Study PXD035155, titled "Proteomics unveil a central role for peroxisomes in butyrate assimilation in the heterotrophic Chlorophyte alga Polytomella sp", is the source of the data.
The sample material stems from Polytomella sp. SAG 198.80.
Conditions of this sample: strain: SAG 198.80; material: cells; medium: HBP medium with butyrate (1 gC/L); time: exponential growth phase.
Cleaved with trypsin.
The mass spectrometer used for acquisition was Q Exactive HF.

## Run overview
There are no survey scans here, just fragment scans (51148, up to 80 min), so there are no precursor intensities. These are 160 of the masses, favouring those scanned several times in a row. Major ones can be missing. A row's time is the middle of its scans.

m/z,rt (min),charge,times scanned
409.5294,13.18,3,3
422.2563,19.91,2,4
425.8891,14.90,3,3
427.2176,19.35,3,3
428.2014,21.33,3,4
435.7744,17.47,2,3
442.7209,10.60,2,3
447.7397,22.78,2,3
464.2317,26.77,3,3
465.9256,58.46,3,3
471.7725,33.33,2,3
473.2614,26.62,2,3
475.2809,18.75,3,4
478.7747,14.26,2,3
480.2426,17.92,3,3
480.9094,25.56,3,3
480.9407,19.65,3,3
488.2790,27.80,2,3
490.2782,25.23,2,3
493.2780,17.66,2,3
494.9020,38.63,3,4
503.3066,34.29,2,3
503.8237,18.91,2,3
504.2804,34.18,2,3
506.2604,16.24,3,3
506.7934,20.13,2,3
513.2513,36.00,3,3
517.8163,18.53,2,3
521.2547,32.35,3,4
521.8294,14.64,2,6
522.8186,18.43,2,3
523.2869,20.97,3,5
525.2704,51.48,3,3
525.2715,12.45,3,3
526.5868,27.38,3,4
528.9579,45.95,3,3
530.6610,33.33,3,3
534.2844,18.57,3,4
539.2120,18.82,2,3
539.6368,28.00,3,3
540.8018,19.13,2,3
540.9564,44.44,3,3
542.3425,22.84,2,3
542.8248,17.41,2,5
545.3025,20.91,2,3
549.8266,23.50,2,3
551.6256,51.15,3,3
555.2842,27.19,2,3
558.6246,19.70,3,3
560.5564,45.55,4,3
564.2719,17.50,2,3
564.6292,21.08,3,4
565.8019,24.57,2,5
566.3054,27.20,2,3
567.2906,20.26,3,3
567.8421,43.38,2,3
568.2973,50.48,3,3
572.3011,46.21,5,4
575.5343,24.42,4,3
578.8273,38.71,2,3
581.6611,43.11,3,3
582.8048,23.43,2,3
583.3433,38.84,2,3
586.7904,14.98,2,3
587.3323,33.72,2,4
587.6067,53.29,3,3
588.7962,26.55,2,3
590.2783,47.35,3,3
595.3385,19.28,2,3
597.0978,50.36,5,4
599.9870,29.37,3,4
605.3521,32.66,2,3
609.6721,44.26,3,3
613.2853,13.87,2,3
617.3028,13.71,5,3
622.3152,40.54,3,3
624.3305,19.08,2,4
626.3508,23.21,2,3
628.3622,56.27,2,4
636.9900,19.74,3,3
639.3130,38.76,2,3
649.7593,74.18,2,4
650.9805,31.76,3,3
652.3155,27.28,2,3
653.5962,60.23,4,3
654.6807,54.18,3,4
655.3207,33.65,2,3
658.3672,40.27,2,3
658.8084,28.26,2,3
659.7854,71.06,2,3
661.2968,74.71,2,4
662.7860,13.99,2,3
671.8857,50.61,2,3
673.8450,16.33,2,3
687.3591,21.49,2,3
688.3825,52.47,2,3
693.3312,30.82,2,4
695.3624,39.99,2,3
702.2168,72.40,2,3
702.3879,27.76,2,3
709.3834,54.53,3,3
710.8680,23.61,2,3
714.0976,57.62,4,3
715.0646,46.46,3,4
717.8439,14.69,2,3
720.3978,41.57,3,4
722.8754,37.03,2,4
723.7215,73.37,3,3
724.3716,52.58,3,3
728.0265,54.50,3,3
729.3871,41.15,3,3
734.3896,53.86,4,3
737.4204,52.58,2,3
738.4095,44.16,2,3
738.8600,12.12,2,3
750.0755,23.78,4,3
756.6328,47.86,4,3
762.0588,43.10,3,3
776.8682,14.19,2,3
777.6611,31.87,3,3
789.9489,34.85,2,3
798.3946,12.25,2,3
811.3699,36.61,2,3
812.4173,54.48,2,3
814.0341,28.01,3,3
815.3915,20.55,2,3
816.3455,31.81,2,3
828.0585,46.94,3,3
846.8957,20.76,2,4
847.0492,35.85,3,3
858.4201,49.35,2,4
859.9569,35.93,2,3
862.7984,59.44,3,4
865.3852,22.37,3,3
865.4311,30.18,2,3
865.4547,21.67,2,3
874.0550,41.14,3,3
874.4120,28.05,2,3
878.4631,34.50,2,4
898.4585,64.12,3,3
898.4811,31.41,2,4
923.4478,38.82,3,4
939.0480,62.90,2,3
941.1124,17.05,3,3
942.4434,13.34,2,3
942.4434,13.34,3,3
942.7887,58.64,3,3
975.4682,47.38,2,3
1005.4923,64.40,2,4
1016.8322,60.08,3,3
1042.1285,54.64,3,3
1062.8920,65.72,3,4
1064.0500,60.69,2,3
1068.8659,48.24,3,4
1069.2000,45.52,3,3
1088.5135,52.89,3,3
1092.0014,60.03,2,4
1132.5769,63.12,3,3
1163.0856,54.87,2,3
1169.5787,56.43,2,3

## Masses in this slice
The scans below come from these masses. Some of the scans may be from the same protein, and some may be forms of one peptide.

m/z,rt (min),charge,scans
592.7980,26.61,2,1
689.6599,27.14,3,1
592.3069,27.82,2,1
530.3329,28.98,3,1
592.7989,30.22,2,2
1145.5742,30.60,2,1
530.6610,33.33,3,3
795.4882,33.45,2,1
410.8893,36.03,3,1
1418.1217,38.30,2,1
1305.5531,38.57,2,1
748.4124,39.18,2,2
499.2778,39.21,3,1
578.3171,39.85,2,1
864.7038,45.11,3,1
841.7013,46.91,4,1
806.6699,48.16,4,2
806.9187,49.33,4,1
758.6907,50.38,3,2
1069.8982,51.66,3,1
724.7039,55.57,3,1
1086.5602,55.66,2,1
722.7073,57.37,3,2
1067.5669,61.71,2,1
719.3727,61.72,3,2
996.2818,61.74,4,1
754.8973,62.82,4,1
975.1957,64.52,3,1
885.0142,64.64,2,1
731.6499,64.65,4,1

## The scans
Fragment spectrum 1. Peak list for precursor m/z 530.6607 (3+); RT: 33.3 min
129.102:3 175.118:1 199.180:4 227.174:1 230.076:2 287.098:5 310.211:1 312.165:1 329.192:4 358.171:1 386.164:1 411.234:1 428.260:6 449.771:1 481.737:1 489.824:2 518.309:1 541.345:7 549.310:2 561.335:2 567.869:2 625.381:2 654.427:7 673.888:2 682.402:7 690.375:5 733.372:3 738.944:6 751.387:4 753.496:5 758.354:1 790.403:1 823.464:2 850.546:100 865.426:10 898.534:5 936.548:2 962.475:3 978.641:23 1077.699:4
Peak annotations:
175.118 y1
199.180 a2
227.174 b2
230.076 internal-NN[+0.9840]
287.098 internal-NN[+0.9840]G
310.211 internal-PVL
312.165 y3-NH3
329.192 y3
386.164 internal-NN[+0.9840]GV
411.234 y4-NH3
428.260 y4
489.824 y9²⁺
541.345 y5
567.869 y11²⁺
625.381 y12²⁺
654.427 y6
673.888 y13-NH3²⁺
682.402 y13²⁺
738.944 y14²⁺
753.496 y7
850.546 y8
936.548 b9
978.641 y9
Top candidate: ILNN[+0.9840]GVKPVLLVGPR - confident
From: pyruvate decarboxylase (PPAR00522_LOCUS19080, A0A7S0VED7, Polytomella parva)

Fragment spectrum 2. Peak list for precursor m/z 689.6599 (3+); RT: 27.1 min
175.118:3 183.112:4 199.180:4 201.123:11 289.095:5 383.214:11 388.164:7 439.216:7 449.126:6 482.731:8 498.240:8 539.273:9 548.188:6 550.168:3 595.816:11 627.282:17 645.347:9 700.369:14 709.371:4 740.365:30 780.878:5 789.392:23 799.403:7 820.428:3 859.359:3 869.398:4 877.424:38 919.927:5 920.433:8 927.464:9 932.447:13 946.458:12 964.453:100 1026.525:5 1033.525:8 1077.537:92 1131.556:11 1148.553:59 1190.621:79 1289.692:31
Peak annotations:
175.118 y1
201.123 a2
289.095 internal-C[+57.0215]Q
383.214 y3
388.164 internal-C[+57.0215]QV
439.216 y7²⁺
449.126 internal-C[+57.0215]C[+57.0215]Q
482.731 y8²⁺
498.240 y4
539.273 y9²⁺
550.168 internal-TC[+57.0215]C[+57.0215]Q
595.816 y10²⁺
627.282 y5
645.347 y11²⁺
700.369 y12-H2O²⁺
709.371 y12²⁺
740.365 y6
780.878 y13-NH3²⁺
789.392 y13²⁺
877.424 y7
919.927 y15²⁺
920.433 y15²⁺ M+1
964.453 y8
1077.537 y9
1190.621 y10
1289.692 y11
Top candidate: EVTC[+57.0215]C[+57.0215]QVIISHIEDAHR - confident
From: pyruvate decarboxylase (PPAR00522_LOCUS19080, A0A7S0VED7, Polytomella parva)

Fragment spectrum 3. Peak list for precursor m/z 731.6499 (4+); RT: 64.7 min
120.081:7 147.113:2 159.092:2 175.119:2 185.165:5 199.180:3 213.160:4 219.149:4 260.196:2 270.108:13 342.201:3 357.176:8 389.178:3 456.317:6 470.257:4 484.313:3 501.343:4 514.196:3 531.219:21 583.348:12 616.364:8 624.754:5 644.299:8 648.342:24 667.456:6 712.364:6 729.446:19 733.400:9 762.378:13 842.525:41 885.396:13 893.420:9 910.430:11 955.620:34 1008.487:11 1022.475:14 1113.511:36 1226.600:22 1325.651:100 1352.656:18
Peak annotations:
120.081 imm F
147.113 y1
185.165 a2
213.160 b2
260.196 y2
270.108 internal-PGD
342.201 b3
357.176 internal-LDQ
470.257 internal-LLDQ
484.313 y4-NH3
501.343 y4
531.219 internal-PGDFN
616.364 y5
644.299 internal-PGDFNL
729.446 y6
842.525 y7
955.620 y8
1008.487 b9
1226.600 b11
1325.651 b12
Top candidate: LVEVGC[+57.0215]NHVFAVPGDFNLLLLDQLIK - fairly confident
From: pyruvate decarboxylase (PPAR00522_LOCUS19080, A0A7S0VED7, Polytomella parva)

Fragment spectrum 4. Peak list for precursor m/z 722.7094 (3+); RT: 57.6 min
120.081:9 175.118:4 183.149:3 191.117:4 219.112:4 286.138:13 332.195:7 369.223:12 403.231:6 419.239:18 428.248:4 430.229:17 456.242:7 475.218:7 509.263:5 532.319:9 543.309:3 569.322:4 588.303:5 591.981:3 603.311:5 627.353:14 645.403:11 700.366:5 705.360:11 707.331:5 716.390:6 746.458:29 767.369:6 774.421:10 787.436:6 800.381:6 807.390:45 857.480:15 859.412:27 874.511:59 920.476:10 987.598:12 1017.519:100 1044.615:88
Peak annotations:
120.081 imm F
191.117 a2
219.112 b2
332.195 b3
403.231 b4
430.229 y4
475.218 internal-PITM[+31.9898]
509.263 y9²⁺
543.309 y5
588.303 internal-PITM[+31.9898]L
716.390 b7
787.436 b8
807.390 y7
920.476 y8
1017.519 y9
Top candidate: AFLALAEASQFPITM[+31.9898]LPDAK - fairly confident
From: pyruvate decarboxylase (PPAR00522_LOCUS19080, A0A7S0VED7, Polytomella parva)

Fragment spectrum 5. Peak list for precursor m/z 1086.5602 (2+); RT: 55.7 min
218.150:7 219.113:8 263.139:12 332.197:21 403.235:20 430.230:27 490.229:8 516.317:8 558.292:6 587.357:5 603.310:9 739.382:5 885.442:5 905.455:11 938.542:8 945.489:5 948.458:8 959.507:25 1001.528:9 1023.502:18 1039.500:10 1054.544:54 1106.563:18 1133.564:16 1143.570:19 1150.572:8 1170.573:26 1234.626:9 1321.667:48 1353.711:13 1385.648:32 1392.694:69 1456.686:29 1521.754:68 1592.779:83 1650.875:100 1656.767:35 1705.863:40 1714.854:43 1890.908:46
Compared with scan 4, this peptide measures about 6.00 Da heavier. Recurring here: scan 4's b2, b3 and b4. Moved by the same mass: that scan's y9 to 1023.502.
Peak annotations:
218.150 y2
219.113 b2
332.197 b3
403.235 b4
516.317 b5
587.357 b6
885.442 y16²⁺
1023.502 y9
1170.573 y10
1321.667 y12-CH4SO
1385.648 y12
1456.686 y13
1521.754 y14-CH4SO
1656.767 y15
Top candidate: AFLALAEASQFPITM[+15.9949]LPDAK with a sodium ion in place of a proton (+21.982 Da); the site is not settled - fairly confident
From: pyruvate decarboxylase (PPAR00522_LOCUS19080, A0A7S0VED7, Polytomella parva)

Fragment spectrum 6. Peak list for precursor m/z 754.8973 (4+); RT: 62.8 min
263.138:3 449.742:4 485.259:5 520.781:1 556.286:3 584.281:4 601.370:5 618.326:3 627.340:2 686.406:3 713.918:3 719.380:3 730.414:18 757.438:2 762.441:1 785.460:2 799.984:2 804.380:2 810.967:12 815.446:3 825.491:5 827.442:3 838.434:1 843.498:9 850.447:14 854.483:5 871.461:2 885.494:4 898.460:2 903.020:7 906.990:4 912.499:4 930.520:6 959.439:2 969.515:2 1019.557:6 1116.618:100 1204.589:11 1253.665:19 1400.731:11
Peak annotations:
263.138 y2
601.370 b5
618.326 y11-H2O²⁺
627.340 y11²⁺
686.406 y6
730.414 b6
785.460 y7
825.491 b7-H2O
843.498 b7
850.447 y15²⁺
906.990 y16²⁺
930.520 b8
1019.557 y9
1116.618 y10
1204.589 b10
1253.665 y11
1400.731 y12
Top candidate: KPVYIEISC[+57.0215]NIADLFHPSFVRPAVPF - confident
From: pyruvate decarboxylase (PPAR00522_LOCUS19080, A0A7S0VED7, Polytomella parva)

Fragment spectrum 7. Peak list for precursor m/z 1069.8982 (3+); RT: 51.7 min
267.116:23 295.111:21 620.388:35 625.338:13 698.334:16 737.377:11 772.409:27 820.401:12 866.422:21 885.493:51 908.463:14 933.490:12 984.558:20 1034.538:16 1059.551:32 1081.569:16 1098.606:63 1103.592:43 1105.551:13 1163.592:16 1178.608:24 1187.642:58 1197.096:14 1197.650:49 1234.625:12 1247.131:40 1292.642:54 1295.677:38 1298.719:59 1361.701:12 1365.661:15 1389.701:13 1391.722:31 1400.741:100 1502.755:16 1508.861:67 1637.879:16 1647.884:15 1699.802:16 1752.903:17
Peak annotations:
267.116 a2
295.111 b2
625.338 y5
698.334 internal-PLKDDE
772.409 y6
885.493 y7
984.558 y8
1081.569 y9-NH3
1098.606 y9
1103.592 y19²⁺
1187.642 y21²⁺
1295.677 y23²⁺
1298.719 y11
1391.722 y25-H2O²⁺
1400.741 y25²⁺
1508.861 y13
1637.879 y14
1699.802 b15
1752.903 y15
Top candidate: MYLPLSEPAPLKDDEPITVNVLFNHVQK - confident
From: pyruvate decarboxylase (PPAR00522_LOCUS19080, A0A7S0VED7, Polytomella parva)

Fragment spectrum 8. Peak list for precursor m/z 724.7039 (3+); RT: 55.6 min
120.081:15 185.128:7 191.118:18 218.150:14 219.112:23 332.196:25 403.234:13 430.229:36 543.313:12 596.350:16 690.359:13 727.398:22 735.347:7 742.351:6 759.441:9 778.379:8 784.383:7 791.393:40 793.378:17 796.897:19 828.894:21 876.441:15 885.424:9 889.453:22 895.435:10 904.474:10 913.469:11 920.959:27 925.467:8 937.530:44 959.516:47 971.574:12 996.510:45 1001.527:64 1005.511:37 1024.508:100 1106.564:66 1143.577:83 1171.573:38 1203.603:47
Same neutral mass as scan 5, in a different charge state and at about the same time. A modification may sit on another residue here, which would move the fragments between the two sites. The peaks in common include that scan's b2, b3, b4 and y2.
Peak annotations:
120.081 imm F
185.128 internal-LA
191.118 a2
218.150 y2
219.112 b2
332.196 b3
403.234 b4
430.229 y4
543.313 y5
727.398 y7-CH4SO
784.383 y14-H2O²⁺
791.393 y7
793.378 y14²⁺
796.897 y15-CH4SO²⁺
828.894 y15²⁺
876.441 y16-H2O²⁺
904.474 y8
920.959 y17²⁺
937.530 y9-CH4SO
996.510 a10
1001.527 y9
1024.508 b10
1143.577 a11
1171.573 b11
Top candidate: AFLALAEASQFPITM[+15.9949]LPDAK, carrying a sodium ion in place of a proton (+21.982 Da) at an undetermined site - fairly confident
From: pyruvate decarboxylase (PPAR00522_LOCUS19080, A0A7S0VED7, Polytomella parva)

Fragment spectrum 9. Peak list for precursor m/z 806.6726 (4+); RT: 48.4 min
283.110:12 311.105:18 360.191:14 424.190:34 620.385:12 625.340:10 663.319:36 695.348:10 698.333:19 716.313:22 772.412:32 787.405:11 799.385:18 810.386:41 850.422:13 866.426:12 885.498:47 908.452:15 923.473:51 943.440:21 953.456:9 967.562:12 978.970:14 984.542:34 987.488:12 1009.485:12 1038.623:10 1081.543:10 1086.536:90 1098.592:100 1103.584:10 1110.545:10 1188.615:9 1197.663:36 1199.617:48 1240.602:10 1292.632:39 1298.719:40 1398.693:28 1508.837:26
Against scan 7, this peptide measures about 15.99 Da heavier. The peaks in common include that scan's y5, y6, y7, y9, y11, y13 and y19²⁺. Moved by the same mass: scan 7's b2 to 311.105.
Peak annotations:
283.110 a2
311.105 b2
360.191 b3-CH4SO
424.190 b3
625.340 y5
698.333 internal-PLKDDE
772.412 y6
885.498 y7
1098.592 y9
1103.584 y19²⁺
1197.663 y10
1298.719 y11
1508.837 y13
Top candidate: M[+15.9949]YLPLSEPAPLKDDEPITVNVLFNHVQK - fairly confident
From: pyruvate decarboxylase (PPAR00522_LOCUS19080, A0A7S0VED7, Polytomella parva)

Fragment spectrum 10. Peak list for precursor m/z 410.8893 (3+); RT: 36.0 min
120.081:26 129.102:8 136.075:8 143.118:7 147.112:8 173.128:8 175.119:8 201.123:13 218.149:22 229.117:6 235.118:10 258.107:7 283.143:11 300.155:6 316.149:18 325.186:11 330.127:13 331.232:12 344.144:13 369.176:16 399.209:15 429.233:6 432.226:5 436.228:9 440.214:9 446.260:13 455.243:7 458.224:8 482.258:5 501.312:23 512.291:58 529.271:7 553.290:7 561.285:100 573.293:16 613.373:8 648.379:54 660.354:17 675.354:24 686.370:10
Peak annotations:
129.102 y1-H2O
147.112 y1
173.128 a2
201.123 b2
218.149 y2
258.107 internal-DAA
300.155 internal-LDA
316.149 internal-SLD
330.127 internal-VDD
331.232 y3
344.144 internal-DDI
429.233 b4
446.260 y4
482.258 b5-H2O
561.285 y5
660.354 y6
Top candidate: LSLDAAVDDIAK - confident
From: pyruvate decarboxylase (PPAR00522_LOCUS19080, A0A7S0VED7, Polytomella parva)

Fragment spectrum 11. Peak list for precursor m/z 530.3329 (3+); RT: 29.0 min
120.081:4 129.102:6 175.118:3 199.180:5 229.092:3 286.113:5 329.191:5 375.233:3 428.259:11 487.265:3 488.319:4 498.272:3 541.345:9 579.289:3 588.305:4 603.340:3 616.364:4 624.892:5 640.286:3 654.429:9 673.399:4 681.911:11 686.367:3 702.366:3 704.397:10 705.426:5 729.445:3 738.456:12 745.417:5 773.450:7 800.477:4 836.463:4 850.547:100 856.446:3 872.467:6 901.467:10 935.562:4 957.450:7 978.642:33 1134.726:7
Compared with scan 1, the neutral mass is about 0.98 Da lighter. Recurring here: that scan's y1, y3, y4, y5, y6, y8 and y9. Shifted by that mass, divided by the ion's charge: that scan's b9 to 935.562, y12²⁺ to 624.892, y13²⁺ to 681.911, y14²⁺ to 738.456.
Peak annotations:
175.118 y1
199.180 a2
229.092 internal-NN
286.113 internal-NNG
329.191 y3
428.259 y4
541.345 y5
624.892 y12²⁺
654.429 y6
673.399 y13-NH3²⁺
681.911 y13²⁺
738.456 y14²⁺
850.547 y8
935.562 b9
978.642 y9
1134.726 y11
Top candidate: ILNNGVKPVLLVGPR - confident
From: pyruvate decarboxylase (PPAR00522_LOCUS19080, A0A7S0VED7, Polytomella parva)

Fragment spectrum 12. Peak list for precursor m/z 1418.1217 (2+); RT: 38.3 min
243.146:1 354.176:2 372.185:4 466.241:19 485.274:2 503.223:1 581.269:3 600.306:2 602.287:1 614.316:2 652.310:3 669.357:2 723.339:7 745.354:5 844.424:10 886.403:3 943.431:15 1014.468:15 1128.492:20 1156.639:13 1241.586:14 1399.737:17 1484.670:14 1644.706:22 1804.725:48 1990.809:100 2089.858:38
Peak annotations:
243.146 b2
354.176 b3-H2O
372.185 b3
466.241 y4
485.274 b4
581.269 y5
614.316 b5
652.310 y6
723.339 y7
745.354 b6
844.424 b7
886.403 y8
943.431 y9
1014.468 y10
1128.492 y11
1241.586 y12
1484.670 y14
1644.706 y15
1804.725 y16
1990.809 y17
2089.858 y18
Top candidate: NKELEMVWC[+57.0215]C[+57.0215]NELNAGYAADGYAR selected as M+1 - confident
From: pyruvate decarboxylase (PPAR00522_LOCUS19080, A0A7S0VED7, Polytomella parva)

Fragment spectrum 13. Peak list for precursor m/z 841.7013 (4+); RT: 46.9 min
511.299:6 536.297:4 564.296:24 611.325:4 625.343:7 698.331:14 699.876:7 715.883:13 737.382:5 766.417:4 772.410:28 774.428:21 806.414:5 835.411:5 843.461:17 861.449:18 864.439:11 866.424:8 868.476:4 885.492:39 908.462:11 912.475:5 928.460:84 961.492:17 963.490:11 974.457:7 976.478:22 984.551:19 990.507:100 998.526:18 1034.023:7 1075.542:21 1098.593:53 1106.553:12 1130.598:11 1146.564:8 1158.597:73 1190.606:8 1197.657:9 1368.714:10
Compared with scan 7, the neutral mass is about 156.10 Da heavier. Shared peaks include that scan's y5, y6, y7, y8 and y9.
Peak annotations:
511.299 y4
536.297 a4
564.296 b4
625.343 y5
698.331 internal-PLKDDE
772.410 y6
774.428 b6
843.461 b7-H2O
861.449 b7
868.476 y7-NH3
885.492 y7
928.460 b16²⁺
984.551 y8
990.507 b8
998.526 y17²⁺
1075.542 b19-NH3²⁺
1098.593 y9
1130.598 y20-NH3²⁺
1158.597 b10
1190.606 b21²⁺
1197.657 y10
1368.714 b12
Top candidate: RMYLPLSEPAPLKDDEPITVNVLFNHVQK - confident
From: pyruvate decarboxylase (PPAR00522_LOCUS19080, A0A7S0VED7, Polytomella parva)

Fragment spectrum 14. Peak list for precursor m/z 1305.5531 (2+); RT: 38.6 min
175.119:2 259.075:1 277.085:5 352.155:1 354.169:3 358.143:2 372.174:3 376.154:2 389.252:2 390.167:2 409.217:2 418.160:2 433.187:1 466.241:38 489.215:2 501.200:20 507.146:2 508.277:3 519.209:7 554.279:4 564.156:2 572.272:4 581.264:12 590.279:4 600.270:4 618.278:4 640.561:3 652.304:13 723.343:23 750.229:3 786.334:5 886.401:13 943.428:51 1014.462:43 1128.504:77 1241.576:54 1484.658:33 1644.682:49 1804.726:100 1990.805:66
Peak annotations:
175.119 y1
259.075 internal-EM[+15.9949]-H2O
277.085 internal-EM[+15.9949]
354.169 b3-H2O
358.143 internal-EM[+15.9949]V-H2O
372.174 b3
376.154 internal-EM[+15.9949]V
390.167 internal-LEM[+15.9949]
409.217 y3
433.187 internal-M[+15.9949]VW
466.241 y4
501.200 b4-H2O
507.146 internal-WC[+57.0215]C[+57.0215]
519.209 b4
554.279 b5-CH4SO
564.156 internal-C[+57.0215]C[+57.0215]NE
581.264 y5
590.279 a5
600.270 b5-H2O
618.278 b5
652.304 y6
723.343 y7
786.334 b6-H2O
886.401 y8
943.428 y9
1014.462 y10
1128.504 y11
1241.576 y12
1484.658 y14
1644.682 y15
1804.726 y16
1990.805 y17
Top candidate: ELEM[+15.9949]VWC[+57.0215]C[+57.0215]NELNAGYAADGYAR selected as M+2 - confident
From: pyruvate decarboxylase (PPAR00522_LOCUS19080, A0A7S0VED7, Polytomella parva)

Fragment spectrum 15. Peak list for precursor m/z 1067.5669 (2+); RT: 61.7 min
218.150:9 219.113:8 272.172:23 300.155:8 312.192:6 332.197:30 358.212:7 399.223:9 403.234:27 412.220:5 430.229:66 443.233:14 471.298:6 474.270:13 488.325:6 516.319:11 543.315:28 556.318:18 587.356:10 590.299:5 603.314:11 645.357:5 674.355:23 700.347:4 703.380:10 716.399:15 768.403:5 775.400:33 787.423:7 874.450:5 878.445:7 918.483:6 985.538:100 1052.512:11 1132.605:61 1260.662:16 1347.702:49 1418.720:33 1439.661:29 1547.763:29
Compared with scan 4, the neutral mass is about 31.99 Da lighter. Recurring here: that scan's b2, b3, b4, b7, b8, y4 and y5. Moved by the same mass: that scan's y7 to 775.400, y9 to 985.538.
Peak annotations:
218.150 y2
219.113 b2
312.192 internal-PIT
332.197 b3
358.212 internal-FPI
403.234 b4
412.220 y4-H2O
430.229 y4
443.233 internal-PITM
488.325 a5
516.319 b5
543.315 y5
556.318 internal-PITML
587.356 b6
674.355 y6
716.399 b7
775.400 y7
787.423 b8
985.538 y9
1132.605 y10
1260.662 y11
1347.702 y12
1418.720 y13
1547.763 y14
Top candidate: AFLALAEASQFPITMLPDAK - confident
From: pyruvate decarboxylase (PPAR00522_LOCUS19080, A0A7S0VED7, Polytomella parva)
Another precursor seems to contribute: DLAVIAINSADTAAAFGFDPR, charge 2, m/z 1068.04; its peaks: y2 272.172, b3 300.155, b4 399.223, y10 1052.512, y14 1439.661

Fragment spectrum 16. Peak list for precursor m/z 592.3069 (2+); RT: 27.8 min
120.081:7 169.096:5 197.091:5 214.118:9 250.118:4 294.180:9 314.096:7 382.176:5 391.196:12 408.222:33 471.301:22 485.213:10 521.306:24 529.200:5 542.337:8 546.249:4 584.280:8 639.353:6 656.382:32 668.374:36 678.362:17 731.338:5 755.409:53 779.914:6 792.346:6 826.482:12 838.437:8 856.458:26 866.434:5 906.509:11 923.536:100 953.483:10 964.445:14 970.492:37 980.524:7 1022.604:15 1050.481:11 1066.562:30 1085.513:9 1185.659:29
Peak annotations:
120.081 imm F
197.091 b2-NH3
214.118 b2
294.180 y2
391.196 y3-NH3
408.222 y3
521.306 y4
668.374 y5
755.409 y6
838.437 y7-H2O
856.458 y7
970.492 y8
Top candidate: VNNTSFINFK - confident
From: pyruvate decarboxylase (PPAR00522_LOCUS19080, A0A7S0VED7, Polytomella parva)

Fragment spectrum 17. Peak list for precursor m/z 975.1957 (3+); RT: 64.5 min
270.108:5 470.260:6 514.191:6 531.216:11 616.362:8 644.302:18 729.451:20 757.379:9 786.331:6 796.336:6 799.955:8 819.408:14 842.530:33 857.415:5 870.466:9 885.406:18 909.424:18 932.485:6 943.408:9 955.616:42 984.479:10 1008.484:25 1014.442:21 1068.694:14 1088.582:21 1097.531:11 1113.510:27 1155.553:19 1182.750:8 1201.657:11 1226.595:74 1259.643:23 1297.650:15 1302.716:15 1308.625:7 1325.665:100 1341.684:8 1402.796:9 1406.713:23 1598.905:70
Same neutral mass as scan 3, at another charge and at about the same time. The peaks in common include that scan's b9, b11, b12, y5, y6, y7 and y8.
Peak annotations:
270.108 internal-PGD
470.260 internal-LLDQ
531.216 internal-PGDFN
616.362 y5
644.302 internal-PGDFNL
729.451 y6
799.955 y14²⁺
842.530 y7
909.424 b8
955.616 y8
1008.484 b9
1068.694 y9
1155.553 b10
1182.750 y10
1226.595 b11
1308.625 b12-NH3
1325.665 b12
1598.905 y14
Top candidate: LVEVGC[+57.0215]NHVFAVPGDFNLLLLDQLIK - fairly confident
From: pyruvate decarboxylase (PPAR00522_LOCUS19080, A0A7S0VED7, Polytomella parva)

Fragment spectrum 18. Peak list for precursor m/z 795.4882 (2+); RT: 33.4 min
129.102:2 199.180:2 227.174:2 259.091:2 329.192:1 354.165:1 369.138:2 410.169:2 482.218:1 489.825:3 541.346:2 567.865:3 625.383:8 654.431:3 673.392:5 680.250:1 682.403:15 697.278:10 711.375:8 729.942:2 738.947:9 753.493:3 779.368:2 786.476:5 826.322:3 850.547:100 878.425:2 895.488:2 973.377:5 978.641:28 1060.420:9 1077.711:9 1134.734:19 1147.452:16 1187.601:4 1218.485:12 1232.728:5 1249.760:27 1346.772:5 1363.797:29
The same neutral mass as scan 1, in a different charge state and at about the same time. The peaks in common include scan 1's y7, y8, y9, y9²⁺, y11²⁺, y12²⁺, y13²⁺ and y14²⁺.
Peak annotations:
199.180 a2
227.174 b2
329.192 y3
489.825 y9²⁺
541.346 y5
567.865 y11²⁺
625.383 y12²⁺
654.431 y6
682.403 y13²⁺
738.947 y14²⁺
753.493 y7
786.476 p-H2O²⁺
850.547 y8
978.641 y9
1077.711 y10
1134.734 y11
1232.728 y12-NH3
1249.760 y12
1346.772 y13-NH3
1363.797 y13
Top candidate: ILNN[+0.9840]GVKPVLLVGPR - confident
From: pyruvate decarboxylase (PPAR00522_LOCUS19080, A0A7S0VED7, Polytomella parva)

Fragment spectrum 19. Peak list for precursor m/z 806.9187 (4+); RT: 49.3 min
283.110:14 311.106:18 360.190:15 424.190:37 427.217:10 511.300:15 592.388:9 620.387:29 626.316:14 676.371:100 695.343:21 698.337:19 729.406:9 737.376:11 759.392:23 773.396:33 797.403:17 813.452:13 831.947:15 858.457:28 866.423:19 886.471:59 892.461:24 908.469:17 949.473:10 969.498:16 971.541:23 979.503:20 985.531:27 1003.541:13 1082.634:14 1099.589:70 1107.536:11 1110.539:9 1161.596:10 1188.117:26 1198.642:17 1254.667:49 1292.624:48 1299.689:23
Against scan 9, the neutral mass is about 0.98 Da heavier. Shared peaks include that scan's b2 and b3. Shifted by that mass: scan 9's y5 to 626.316, y6 to 773.396, y7 to 886.471, y9 to 1099.589, y10 to 1198.642.
Peak annotations:
283.110 a2
311.106 b2
360.190 b3-CH4SO
424.190 b3
427.217 internal-PLSE
511.300 y4
626.316 y5
773.396 y6
886.471 y7
985.531 y8
1099.589 y9
1161.596 b21-NH3²⁺
1188.117 y21²⁺
1198.642 y10
1299.689 y11
Top candidate: M[+15.9949]YLPLSEPAPLKDDEPITVNVLFN[+0.9840]HVQK - fairly confident
From: pyruvate decarboxylase (PPAR00522_LOCUS19080, A0A7S0VED7, Polytomella parva)

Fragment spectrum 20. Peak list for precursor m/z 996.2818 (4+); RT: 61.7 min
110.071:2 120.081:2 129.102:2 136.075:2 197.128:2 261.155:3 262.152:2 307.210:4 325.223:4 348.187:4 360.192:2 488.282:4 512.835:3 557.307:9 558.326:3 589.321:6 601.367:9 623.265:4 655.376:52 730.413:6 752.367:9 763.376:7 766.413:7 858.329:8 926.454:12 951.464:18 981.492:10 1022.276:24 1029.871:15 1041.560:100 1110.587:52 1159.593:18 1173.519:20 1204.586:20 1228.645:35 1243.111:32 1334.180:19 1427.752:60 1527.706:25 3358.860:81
Against scan 6, the neutral mass is about 965.54 Da heavier. The peaks in common include that scan's b5, b6 and b10.
Peak annotations:
110.071 imm H
120.081 imm F
129.102 y1-H2O
136.075 imm Y
261.155 y2
307.210 b3-H2O
325.223 b3
348.187 y3
360.192 internal-PVY
488.282 b4
557.307 y10-H2O²⁺
558.326 y5
601.367 b5
655.376 y6
730.413 b6
752.367 b13²⁺
766.413 y7-H2O
1041.560 y19²⁺
1204.586 b10
1228.645 y11
Top candidate: KPVYIEISC[+57.0215]NIADLFHPSFVRPAVPFSIEPPLSNK - fairly confident
From: pyruvate decarboxylase (PPAR00522_LOCUS19080, A0A7S0VED7, Polytomella parva)

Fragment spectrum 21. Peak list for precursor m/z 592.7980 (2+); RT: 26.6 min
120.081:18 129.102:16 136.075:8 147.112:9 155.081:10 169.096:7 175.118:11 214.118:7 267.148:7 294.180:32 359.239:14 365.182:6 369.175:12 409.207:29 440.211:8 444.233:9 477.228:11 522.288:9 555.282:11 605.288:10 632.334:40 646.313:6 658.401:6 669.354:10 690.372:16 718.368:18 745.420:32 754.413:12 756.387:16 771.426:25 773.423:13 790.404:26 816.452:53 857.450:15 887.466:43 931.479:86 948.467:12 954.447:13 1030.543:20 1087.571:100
Compared with scan 16, the neutral mass is about 0.98 Da heavier. Shared peaks include scan 16's b2 and y2. Shifted by that mass: scan 16's y3 to 409.207, y4 to 522.288, y5 to 669.354, y6 to 756.387.
Peak annotations:
120.081 imm F
129.102 y1-H2O
147.112 y1
214.118 b2
294.180 y2
409.207 y3
522.288 y4
669.354 y5
756.387 y6
954.447 y8-NH3
Top candidate: VNNTSFIN[+0.9840]FK - confident
From: pyruvate decarboxylase (PPAR00522_LOCUS19080, A0A7S0VED7, Polytomella parva)

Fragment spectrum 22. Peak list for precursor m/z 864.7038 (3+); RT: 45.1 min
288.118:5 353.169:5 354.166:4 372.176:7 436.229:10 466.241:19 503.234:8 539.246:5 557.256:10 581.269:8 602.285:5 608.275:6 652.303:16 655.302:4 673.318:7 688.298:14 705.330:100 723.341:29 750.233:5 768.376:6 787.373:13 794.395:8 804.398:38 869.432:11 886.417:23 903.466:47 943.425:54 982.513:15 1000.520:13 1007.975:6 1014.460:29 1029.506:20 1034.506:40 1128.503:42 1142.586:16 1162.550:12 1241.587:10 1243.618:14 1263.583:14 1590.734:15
Peak annotations:
353.169 y7-H2O²⁺
354.166 b3-H2O
372.176 b3
466.241 y4
581.269 y5
602.285 b5
652.303 y6
705.330 y7-H2O
723.341 y7
943.425 y9
1014.460 y10
1128.503 y11
1241.587 y12
Top candidate: ELEMVWC[+57.0215]C[+57.0215]NELNAGYAADGYAR - confident
From: pyruvate decarboxylase (PPAR00522_LOCUS19080, A0A7S0VED7, Polytomella parva)

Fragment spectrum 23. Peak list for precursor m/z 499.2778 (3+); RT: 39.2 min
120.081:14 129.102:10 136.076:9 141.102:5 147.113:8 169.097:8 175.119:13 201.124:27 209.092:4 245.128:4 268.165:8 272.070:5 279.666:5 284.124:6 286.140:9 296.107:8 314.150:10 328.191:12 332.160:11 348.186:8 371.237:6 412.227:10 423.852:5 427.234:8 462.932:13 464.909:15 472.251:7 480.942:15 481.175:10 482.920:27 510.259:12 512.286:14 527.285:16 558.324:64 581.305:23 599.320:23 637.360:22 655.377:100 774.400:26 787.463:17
Compared with scan 20, this peptide measures about 2486.29 Da lighter. The peaks in common include that scan's y3, y5 and y6.
Peak annotations:
120.081 imm F
129.102 y1-H2O
141.102 a2
147.113 y1
169.097 b2
201.124 internal-SI
245.128 internal-PF
268.165 b3
279.666 y5²⁺
314.150 internal-PFS-H2O
328.191 y6²⁺
332.160 internal-PFS
348.186 y3
512.286 b5
558.324 y5
581.305 b6-H2O
599.320 b6
637.360 y6-H2O
655.377 y6
Top candidate: PAVPFSIEPPLSNK - confident
From: pyruvate decarboxylase (PPAR00522_LOCUS19080, A0A7S0VED7, Polytomella parva)

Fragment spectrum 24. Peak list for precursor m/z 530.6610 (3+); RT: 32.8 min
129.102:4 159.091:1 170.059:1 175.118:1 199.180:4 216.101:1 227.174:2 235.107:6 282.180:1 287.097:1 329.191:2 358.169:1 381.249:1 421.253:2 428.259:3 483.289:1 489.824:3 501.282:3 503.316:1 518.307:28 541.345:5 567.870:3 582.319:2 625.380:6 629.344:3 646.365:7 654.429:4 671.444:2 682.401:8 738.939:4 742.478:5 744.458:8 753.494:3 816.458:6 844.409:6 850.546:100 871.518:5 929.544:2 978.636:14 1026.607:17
The same neutral mass as scan 18, in a different charge state. Recurring here: scan 18's y7, y8, y9, y9²⁺, y11²⁺, y12²⁺, y13²⁺ and y14²⁺.
Peak annotations:
175.118 y1
199.180 a2
227.174 b2
287.097 internal-NN[+0.9840]G
329.191 y3
428.259 y4
489.824 y9²⁺
541.345 y5
567.870 y11²⁺
625.380 y12²⁺
654.429 y6
682.401 y13²⁺
738.939 y14²⁺
753.494 y7
850.546 y8
978.636 y9
Top candidate: ILNN[+0.9840]GVKPVLLVGPR - confident
From: pyruvate decarboxylase (PPAR00522_LOCUS19080, A0A7S0VED7, Polytomella parva)

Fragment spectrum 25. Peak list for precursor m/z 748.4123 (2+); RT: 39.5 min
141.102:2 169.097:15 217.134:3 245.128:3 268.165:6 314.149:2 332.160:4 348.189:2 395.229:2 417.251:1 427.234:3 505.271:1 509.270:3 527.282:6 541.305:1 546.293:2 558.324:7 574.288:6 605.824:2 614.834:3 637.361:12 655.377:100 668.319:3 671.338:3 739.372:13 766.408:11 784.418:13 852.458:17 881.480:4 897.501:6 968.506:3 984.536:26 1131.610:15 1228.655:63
The same neutral mass as scan 23, in a different charge state and at about the same time. The peaks in common include scan 23's b2, b3, y3, y5 and y6.
Peak annotations:
141.102 a2
169.097 b2
217.134 internal-PF-CO
245.128 internal-PF
268.165 b3
314.149 internal-PFS-H2O
332.160 internal-PFS
348.189 y3
395.229 internal-PPLS
509.270 internal-PPLSN
558.324 y5
574.288 internal-PFSIE
605.824 y11-H2O²⁺
614.834 y11²⁺
637.361 y6-H2O
655.377 y6
671.338 internal-PFSIEP
766.408 y7-H2O
784.418 y7
897.501 y8
984.536 y9
1131.610 y10
1228.655 y11
Top candidate: PAVPFSIEPPLSNK - confident
From: pyruvate decarboxylase (PPAR00522_LOCUS19080, A0A7S0VED7, Polytomella parva)

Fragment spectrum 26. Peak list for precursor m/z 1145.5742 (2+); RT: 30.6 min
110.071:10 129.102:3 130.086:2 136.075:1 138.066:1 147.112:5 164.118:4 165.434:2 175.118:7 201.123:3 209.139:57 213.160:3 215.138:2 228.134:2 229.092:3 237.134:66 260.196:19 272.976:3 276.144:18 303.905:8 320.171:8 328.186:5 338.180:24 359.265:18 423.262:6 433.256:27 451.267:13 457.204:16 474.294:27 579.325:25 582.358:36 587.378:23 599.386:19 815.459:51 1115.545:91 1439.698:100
Peak annotations:
110.071 imm H
129.102 y1-H2O
130.086 y1-NH3
136.075 imm Y
147.112 y1
201.123 internal-VT
209.139 a2
213.160 internal-VL
215.138 internal-TI
228.134 internal-IN
229.092 internal-NN
237.134 b2
260.196 y2
320.171 b3-H2O
328.186 internal-IDV
338.180 b3
359.265 y3
433.256 b4-H2O
451.267 b4
457.204 internal-NNID
474.294 y4
579.325 b5
587.378 y5
815.459 y7
1115.545 b10
1439.698 y12
Top candidate: HVTIQNGTTYSC[+57.0215]INNIDVLK - confident
From: pyruvate decarboxylase (PPAR00522_LOCUS19080, A0A7S0VED7, Polytomella parva)

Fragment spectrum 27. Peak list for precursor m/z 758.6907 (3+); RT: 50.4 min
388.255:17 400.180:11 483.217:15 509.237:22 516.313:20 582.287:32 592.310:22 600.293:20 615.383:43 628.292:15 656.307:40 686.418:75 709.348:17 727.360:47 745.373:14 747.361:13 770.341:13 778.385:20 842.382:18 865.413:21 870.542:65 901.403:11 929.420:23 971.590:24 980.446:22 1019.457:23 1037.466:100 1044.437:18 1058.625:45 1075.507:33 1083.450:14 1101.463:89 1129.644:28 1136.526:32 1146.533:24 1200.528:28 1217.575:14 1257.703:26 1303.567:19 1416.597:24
Peak annotations:
509.237 y4
592.310 y5-CH4SO
628.292 b7-H2O
656.307 y5
727.360 b8-H2O
745.373 b8
778.385 y6-CH4SO
842.382 y6
865.413 y7-CH4SO
929.420 y7
980.446 y8-CH4SO
1037.466 y9-CH4SO
1044.437 y8
1083.450 y9-H2O
1101.463 y9
1136.526 y10-CH4SO
1200.528 y10
1416.597 y12
Top candidate: ALTADSSVISEVGDSWFNTM[+15.9949]K - fairly confident
From: pyruvate decarboxylase (PPAR00522_LOCUS19080, A0A7S0VED7, Polytomella parva)

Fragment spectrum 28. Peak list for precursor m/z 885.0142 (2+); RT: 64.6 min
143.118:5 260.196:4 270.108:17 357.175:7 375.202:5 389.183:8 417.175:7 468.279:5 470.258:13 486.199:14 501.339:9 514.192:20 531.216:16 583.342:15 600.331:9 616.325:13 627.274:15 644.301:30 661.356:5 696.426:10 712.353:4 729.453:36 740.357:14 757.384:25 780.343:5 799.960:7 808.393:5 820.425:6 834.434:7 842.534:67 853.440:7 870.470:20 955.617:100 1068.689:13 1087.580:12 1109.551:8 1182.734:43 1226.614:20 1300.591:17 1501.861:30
Against scan 17, this peptide measures about 1154.55 Da lighter. Shared peaks include that scan's y6, y7, y8, y10 and y14²⁺.
Peak annotations:
143.118 a2
260.196 y2
270.108 internal-PGD
357.175 internal-LDQ
375.202 internal-FNL
417.175 internal-PGDF
470.258 internal-LLDQ
501.339 y4
531.216 internal-PGDFN
644.301 internal-PGDFNL
729.453 y6
799.960 y14²⁺
842.534 y7
955.617 y8
1182.734 y10
1501.861 y13
Top candidate: AVPGDFNLLLLDQLIK - confident
From: pyruvate decarboxylase (PPAR00522_LOCUS19080, A0A7S0VED7, Polytomella parva)

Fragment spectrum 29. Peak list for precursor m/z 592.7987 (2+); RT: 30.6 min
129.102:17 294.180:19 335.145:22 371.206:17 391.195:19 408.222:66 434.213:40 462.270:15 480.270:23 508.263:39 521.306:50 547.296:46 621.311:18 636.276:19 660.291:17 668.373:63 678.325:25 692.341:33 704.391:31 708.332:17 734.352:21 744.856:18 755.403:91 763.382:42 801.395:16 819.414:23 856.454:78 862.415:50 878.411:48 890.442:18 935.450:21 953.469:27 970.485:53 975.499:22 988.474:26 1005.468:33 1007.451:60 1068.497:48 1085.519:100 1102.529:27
Relative to scan 16, the neutral mass is about 0.98 Da heavier. Shared peaks include that scan's y2, y3, y4, y5, y6, y7 and y8.
Peak annotations:
129.102 y1-H2O
294.180 y2
391.195 y3-NH3
408.222 y3
521.306 y4
668.373 y5
755.403 y6
856.454 y7
953.469 y8-NH3
970.485 y8
1068.497 y9-NH3
1085.519 y9
Top candidate: VN[+0.9840]NTSFINFK - confident
From: pyruvate decarboxylase (PPAR00522_LOCUS19080, A0A7S0VED7, Polytomella parva)

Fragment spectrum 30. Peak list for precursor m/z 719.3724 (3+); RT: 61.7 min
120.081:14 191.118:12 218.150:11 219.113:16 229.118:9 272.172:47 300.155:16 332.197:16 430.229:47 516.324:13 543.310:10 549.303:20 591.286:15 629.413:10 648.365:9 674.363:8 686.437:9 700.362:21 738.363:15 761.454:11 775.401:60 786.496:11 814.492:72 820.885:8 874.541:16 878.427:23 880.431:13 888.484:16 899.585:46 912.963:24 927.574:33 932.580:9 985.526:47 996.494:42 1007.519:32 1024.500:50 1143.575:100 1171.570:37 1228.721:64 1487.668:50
Relative to scan 8, this peptide measures about 15.99 Da lighter. Recurring here: scan 8's b2, b3, b10, b11, y2, y4 and y5. Moved by the same mass, divided by the ion's charge: that scan's y7 to 775.401, y8 to 888.484, y17²⁺ to 912.963.
Peak annotations:
120.081 imm F
191.118 a2
218.150 y2
219.113 b2
332.197 b3
430.229 y4
543.310 y5
775.401 y7
888.484 y8
912.963 y17²⁺
1024.500 b10
1143.575 a11
1171.570 b11
Top candidate: AFLALAEASQFPITMLPDAK with a sodium ion in place of a proton (+21.982 Da) (unlocalised) - fairly confident
From: pyruvate decarboxylase (PPAR00522_LOCUS19080, A0A7S0VED7, Polytomella parva)

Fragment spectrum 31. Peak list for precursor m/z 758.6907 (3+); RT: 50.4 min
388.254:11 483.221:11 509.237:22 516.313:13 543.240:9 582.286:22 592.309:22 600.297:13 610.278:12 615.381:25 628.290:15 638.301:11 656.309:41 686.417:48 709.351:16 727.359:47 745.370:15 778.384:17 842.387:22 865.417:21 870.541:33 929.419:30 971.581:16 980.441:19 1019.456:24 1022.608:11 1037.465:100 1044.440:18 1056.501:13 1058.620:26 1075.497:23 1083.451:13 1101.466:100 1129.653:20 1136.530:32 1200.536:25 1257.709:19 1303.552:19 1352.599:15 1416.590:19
The same precursor as scan 27 and at about the same time. The peaks in common include scan 27's y4, y5, y6, y7, y8, y9, y10 and y12.
Peak annotations:
509.237 y4
592.309 y5-CH4SO
628.290 b7-H2O
638.301 y5-H2O
656.309 y5
727.359 b8-H2O
745.370 b8
778.384 y6-CH4SO
842.387 y6
865.417 y7-CH4SO
929.419 y7
980.441 y8-CH4SO
1037.465 y9-CH4SO
1044.440 y8
1083.451 y9-H2O
1101.466 y9
1136.530 y10-CH4SO
1200.536 y10
1416.590 y12
Top candidate: ALTADSSVISEVGDSWFNTM[+15.9949]K - fairly confident
From: pyruvate decarboxylase (PPAR00522_LOCUS19080, A0A7S0VED7, Polytomella parva)

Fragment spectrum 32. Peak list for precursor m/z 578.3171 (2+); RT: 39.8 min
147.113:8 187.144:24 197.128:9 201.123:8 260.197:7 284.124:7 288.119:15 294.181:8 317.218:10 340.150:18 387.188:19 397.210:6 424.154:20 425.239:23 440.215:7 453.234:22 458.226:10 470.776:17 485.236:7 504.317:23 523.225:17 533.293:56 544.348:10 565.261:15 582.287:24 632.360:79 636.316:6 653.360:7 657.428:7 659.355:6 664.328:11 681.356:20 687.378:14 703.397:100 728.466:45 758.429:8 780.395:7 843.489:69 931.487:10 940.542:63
Peak annotations:
147.113 y1
197.128 a2
288.119 internal-SEA
317.218 y3
340.150 b3
387.188 internal-AVSE
425.239 a4
453.234 b4
533.293 y5
632.360 y6
703.397 y7
Top candidate: [-17.0265]-QIDLAVSEAVK - confident
From: pyruvate decarboxylase (PPAR00522_LOCUS19080, A0A7S0VED7, Polytomella parva)
Another precursor seems to contribute: TLPDALNAVLK, charge 2, m/z 577.84; its peaks: y2 260.197, y5 544.348, y6 657.428, y7 728.466, y8 843.489, y9 940.542

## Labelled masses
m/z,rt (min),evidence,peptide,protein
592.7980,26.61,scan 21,VNNTSFIN[+0.9840]FK,pyruvate decarboxylase (A0A7S0VED7)
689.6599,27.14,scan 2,EVTC[+57.0215]C[+57.0215]QVIISHIEDAHR,pyruvate decarboxylase (A0A7S0VED7)
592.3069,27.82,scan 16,VNNTSFINFK,pyruvate decarboxylase (A0A7S0VED7)
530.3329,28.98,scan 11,ILNNGVKPVLLVGPR,pyruvate decarboxylase (A0A7S0VED7)
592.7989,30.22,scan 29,VN[+0.9840]NTSFINFK,pyruvate decarboxylase (A0A7S0VED7)
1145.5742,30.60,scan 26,HVTIQNGTTYSC[+57.0215]INNIDVLK,pyruvate decarboxylase (A0A7S0VED7)
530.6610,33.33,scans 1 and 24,ILNN[+0.9840]GVKPVLLVGPR,pyruvate decarboxylase (A0A7S0VED7)
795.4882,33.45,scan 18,ILNN[+0.9840]GVKPVLLVGPR,pyruvate decarboxylase (A0A7S0VED7)
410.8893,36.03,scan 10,LSLDAAVDDIAK,pyruvate decarboxylase (A0A7S0VED7)
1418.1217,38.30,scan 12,NKELEMVWC[+57.0215]C[+57.0215]NELNAGYAADGYAR selected as M+1,pyruvate decarboxylase (A0A7S0VED7)
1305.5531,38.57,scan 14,ELEM[+15.9949]VWC[+57.0215]C[+57.0215]NELNAGYAADGYAR selected as M+2,pyruvate decarboxylase (A0A7S0VED7)
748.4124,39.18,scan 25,PAVPFSIEPPLSNK,pyruvate decarboxylase (A0A7S0VED7)
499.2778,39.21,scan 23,PAVPFSIEPPLSNK,pyruvate decarboxylase (A0A7S0VED7)
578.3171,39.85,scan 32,[-17.0265]-QIDLAVSEAVK,pyruvate decarboxylase (A0A7S0VED7)
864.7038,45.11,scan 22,ELEMVWC[+57.0215]C[+57.0215]NELNAGYAADGYAR,pyruvate decarboxylase (A0A7S0VED7)
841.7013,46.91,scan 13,RMYLPLSEPAPLKDDEPITVNVLFNHVQK,pyruvate decarboxylase (A0A7S0VED7)
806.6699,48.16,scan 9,M[+15.9949]YLPLSEPAPLKDDEPITVNVLFNHVQK,pyruvate decarboxylase (A0A7S0VED7)
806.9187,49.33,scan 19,M[+15.9949]YLPLSEPAPLKDDEPITVNVLFN[+0.9840]HVQK,pyruvate decarboxylase (A0A7S0VED7)
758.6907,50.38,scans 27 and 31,ALTADSSVISEVGDSWFNTM[+15.9949]K,pyruvate decarboxylase (A0A7S0VED7)
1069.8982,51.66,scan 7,MYLPLSEPAPLKDDEPITVNVLFNHVQK,pyruvate decarboxylase (A0A7S0VED7)
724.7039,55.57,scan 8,"AFLALAEASQFPITM[+15.9949]LPDAK and a sodium ion in place of a proton (+21.982 Da), position not fixed by the fragments",pyruvate decarboxylase (A0A7S0VED7)
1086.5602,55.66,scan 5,AFLALAEASQFPITM[+15.9949]LPDAK + a sodium ion in place of a proton (+21.982 Da) (site open),pyruvate decarboxylase (A0A7S0VED7)
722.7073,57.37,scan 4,AFLALAEASQFPITM[+31.9898]LPDAK,pyruvate decarboxylase (A0A7S0VED7)
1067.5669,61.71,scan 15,AFLALAEASQFPITMLPDAK,pyruvate decarboxylase (A0A7S0VED7)
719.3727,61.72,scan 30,"AFLALAEASQFPITMLPDAK and a sodium ion in place of a proton (+21.982 Da), position not fixed by the fragments",pyruvate decarboxylase (A0A7S0VED7)
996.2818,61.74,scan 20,KPVYIEISC[+57.0215]NIADLFHPSFVRPAVPFSIEPPLSNK,pyruvate decarboxylase (A0A7S0VED7)
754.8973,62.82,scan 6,KPVYIEISC[+57.0215]NIADLFHPSFVRPAVPF,pyruvate decarboxylase (A0A7S0VED7)
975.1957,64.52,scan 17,LVEVGC[+57.0215]NHVFAVPGDFNLLLLDQLIK,pyruvate decarboxylase (A0A7S0VED7)
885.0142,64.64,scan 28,AVPGDFNLLLLDQLIK,pyruvate decarboxylase (A0A7S0VED7)
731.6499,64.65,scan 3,LVEVGC[+57.0215]NHVFAVPGDFNLLLLDQLIK,pyruvate decarboxylase (A0A7S0VED7)

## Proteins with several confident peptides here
- Scans 1, 2, 3, 4, 5, 6, 7, 8, 9, 10, 11, 12, 13, 14, 15, 16, 17, 18, 19, 20, 21, 22, 23, 24, 25, 26, 27, 28, 29, 30, 31 and 32: 17 peptides of pyruvate decarboxylase (PPAR00522_LOCUS19080, A0A7S0VED7, Polytomella parva). These scans cover residues 14-63, 132-159, 162-223, 232-251, 315-334 and 342-401 of its 570 residues.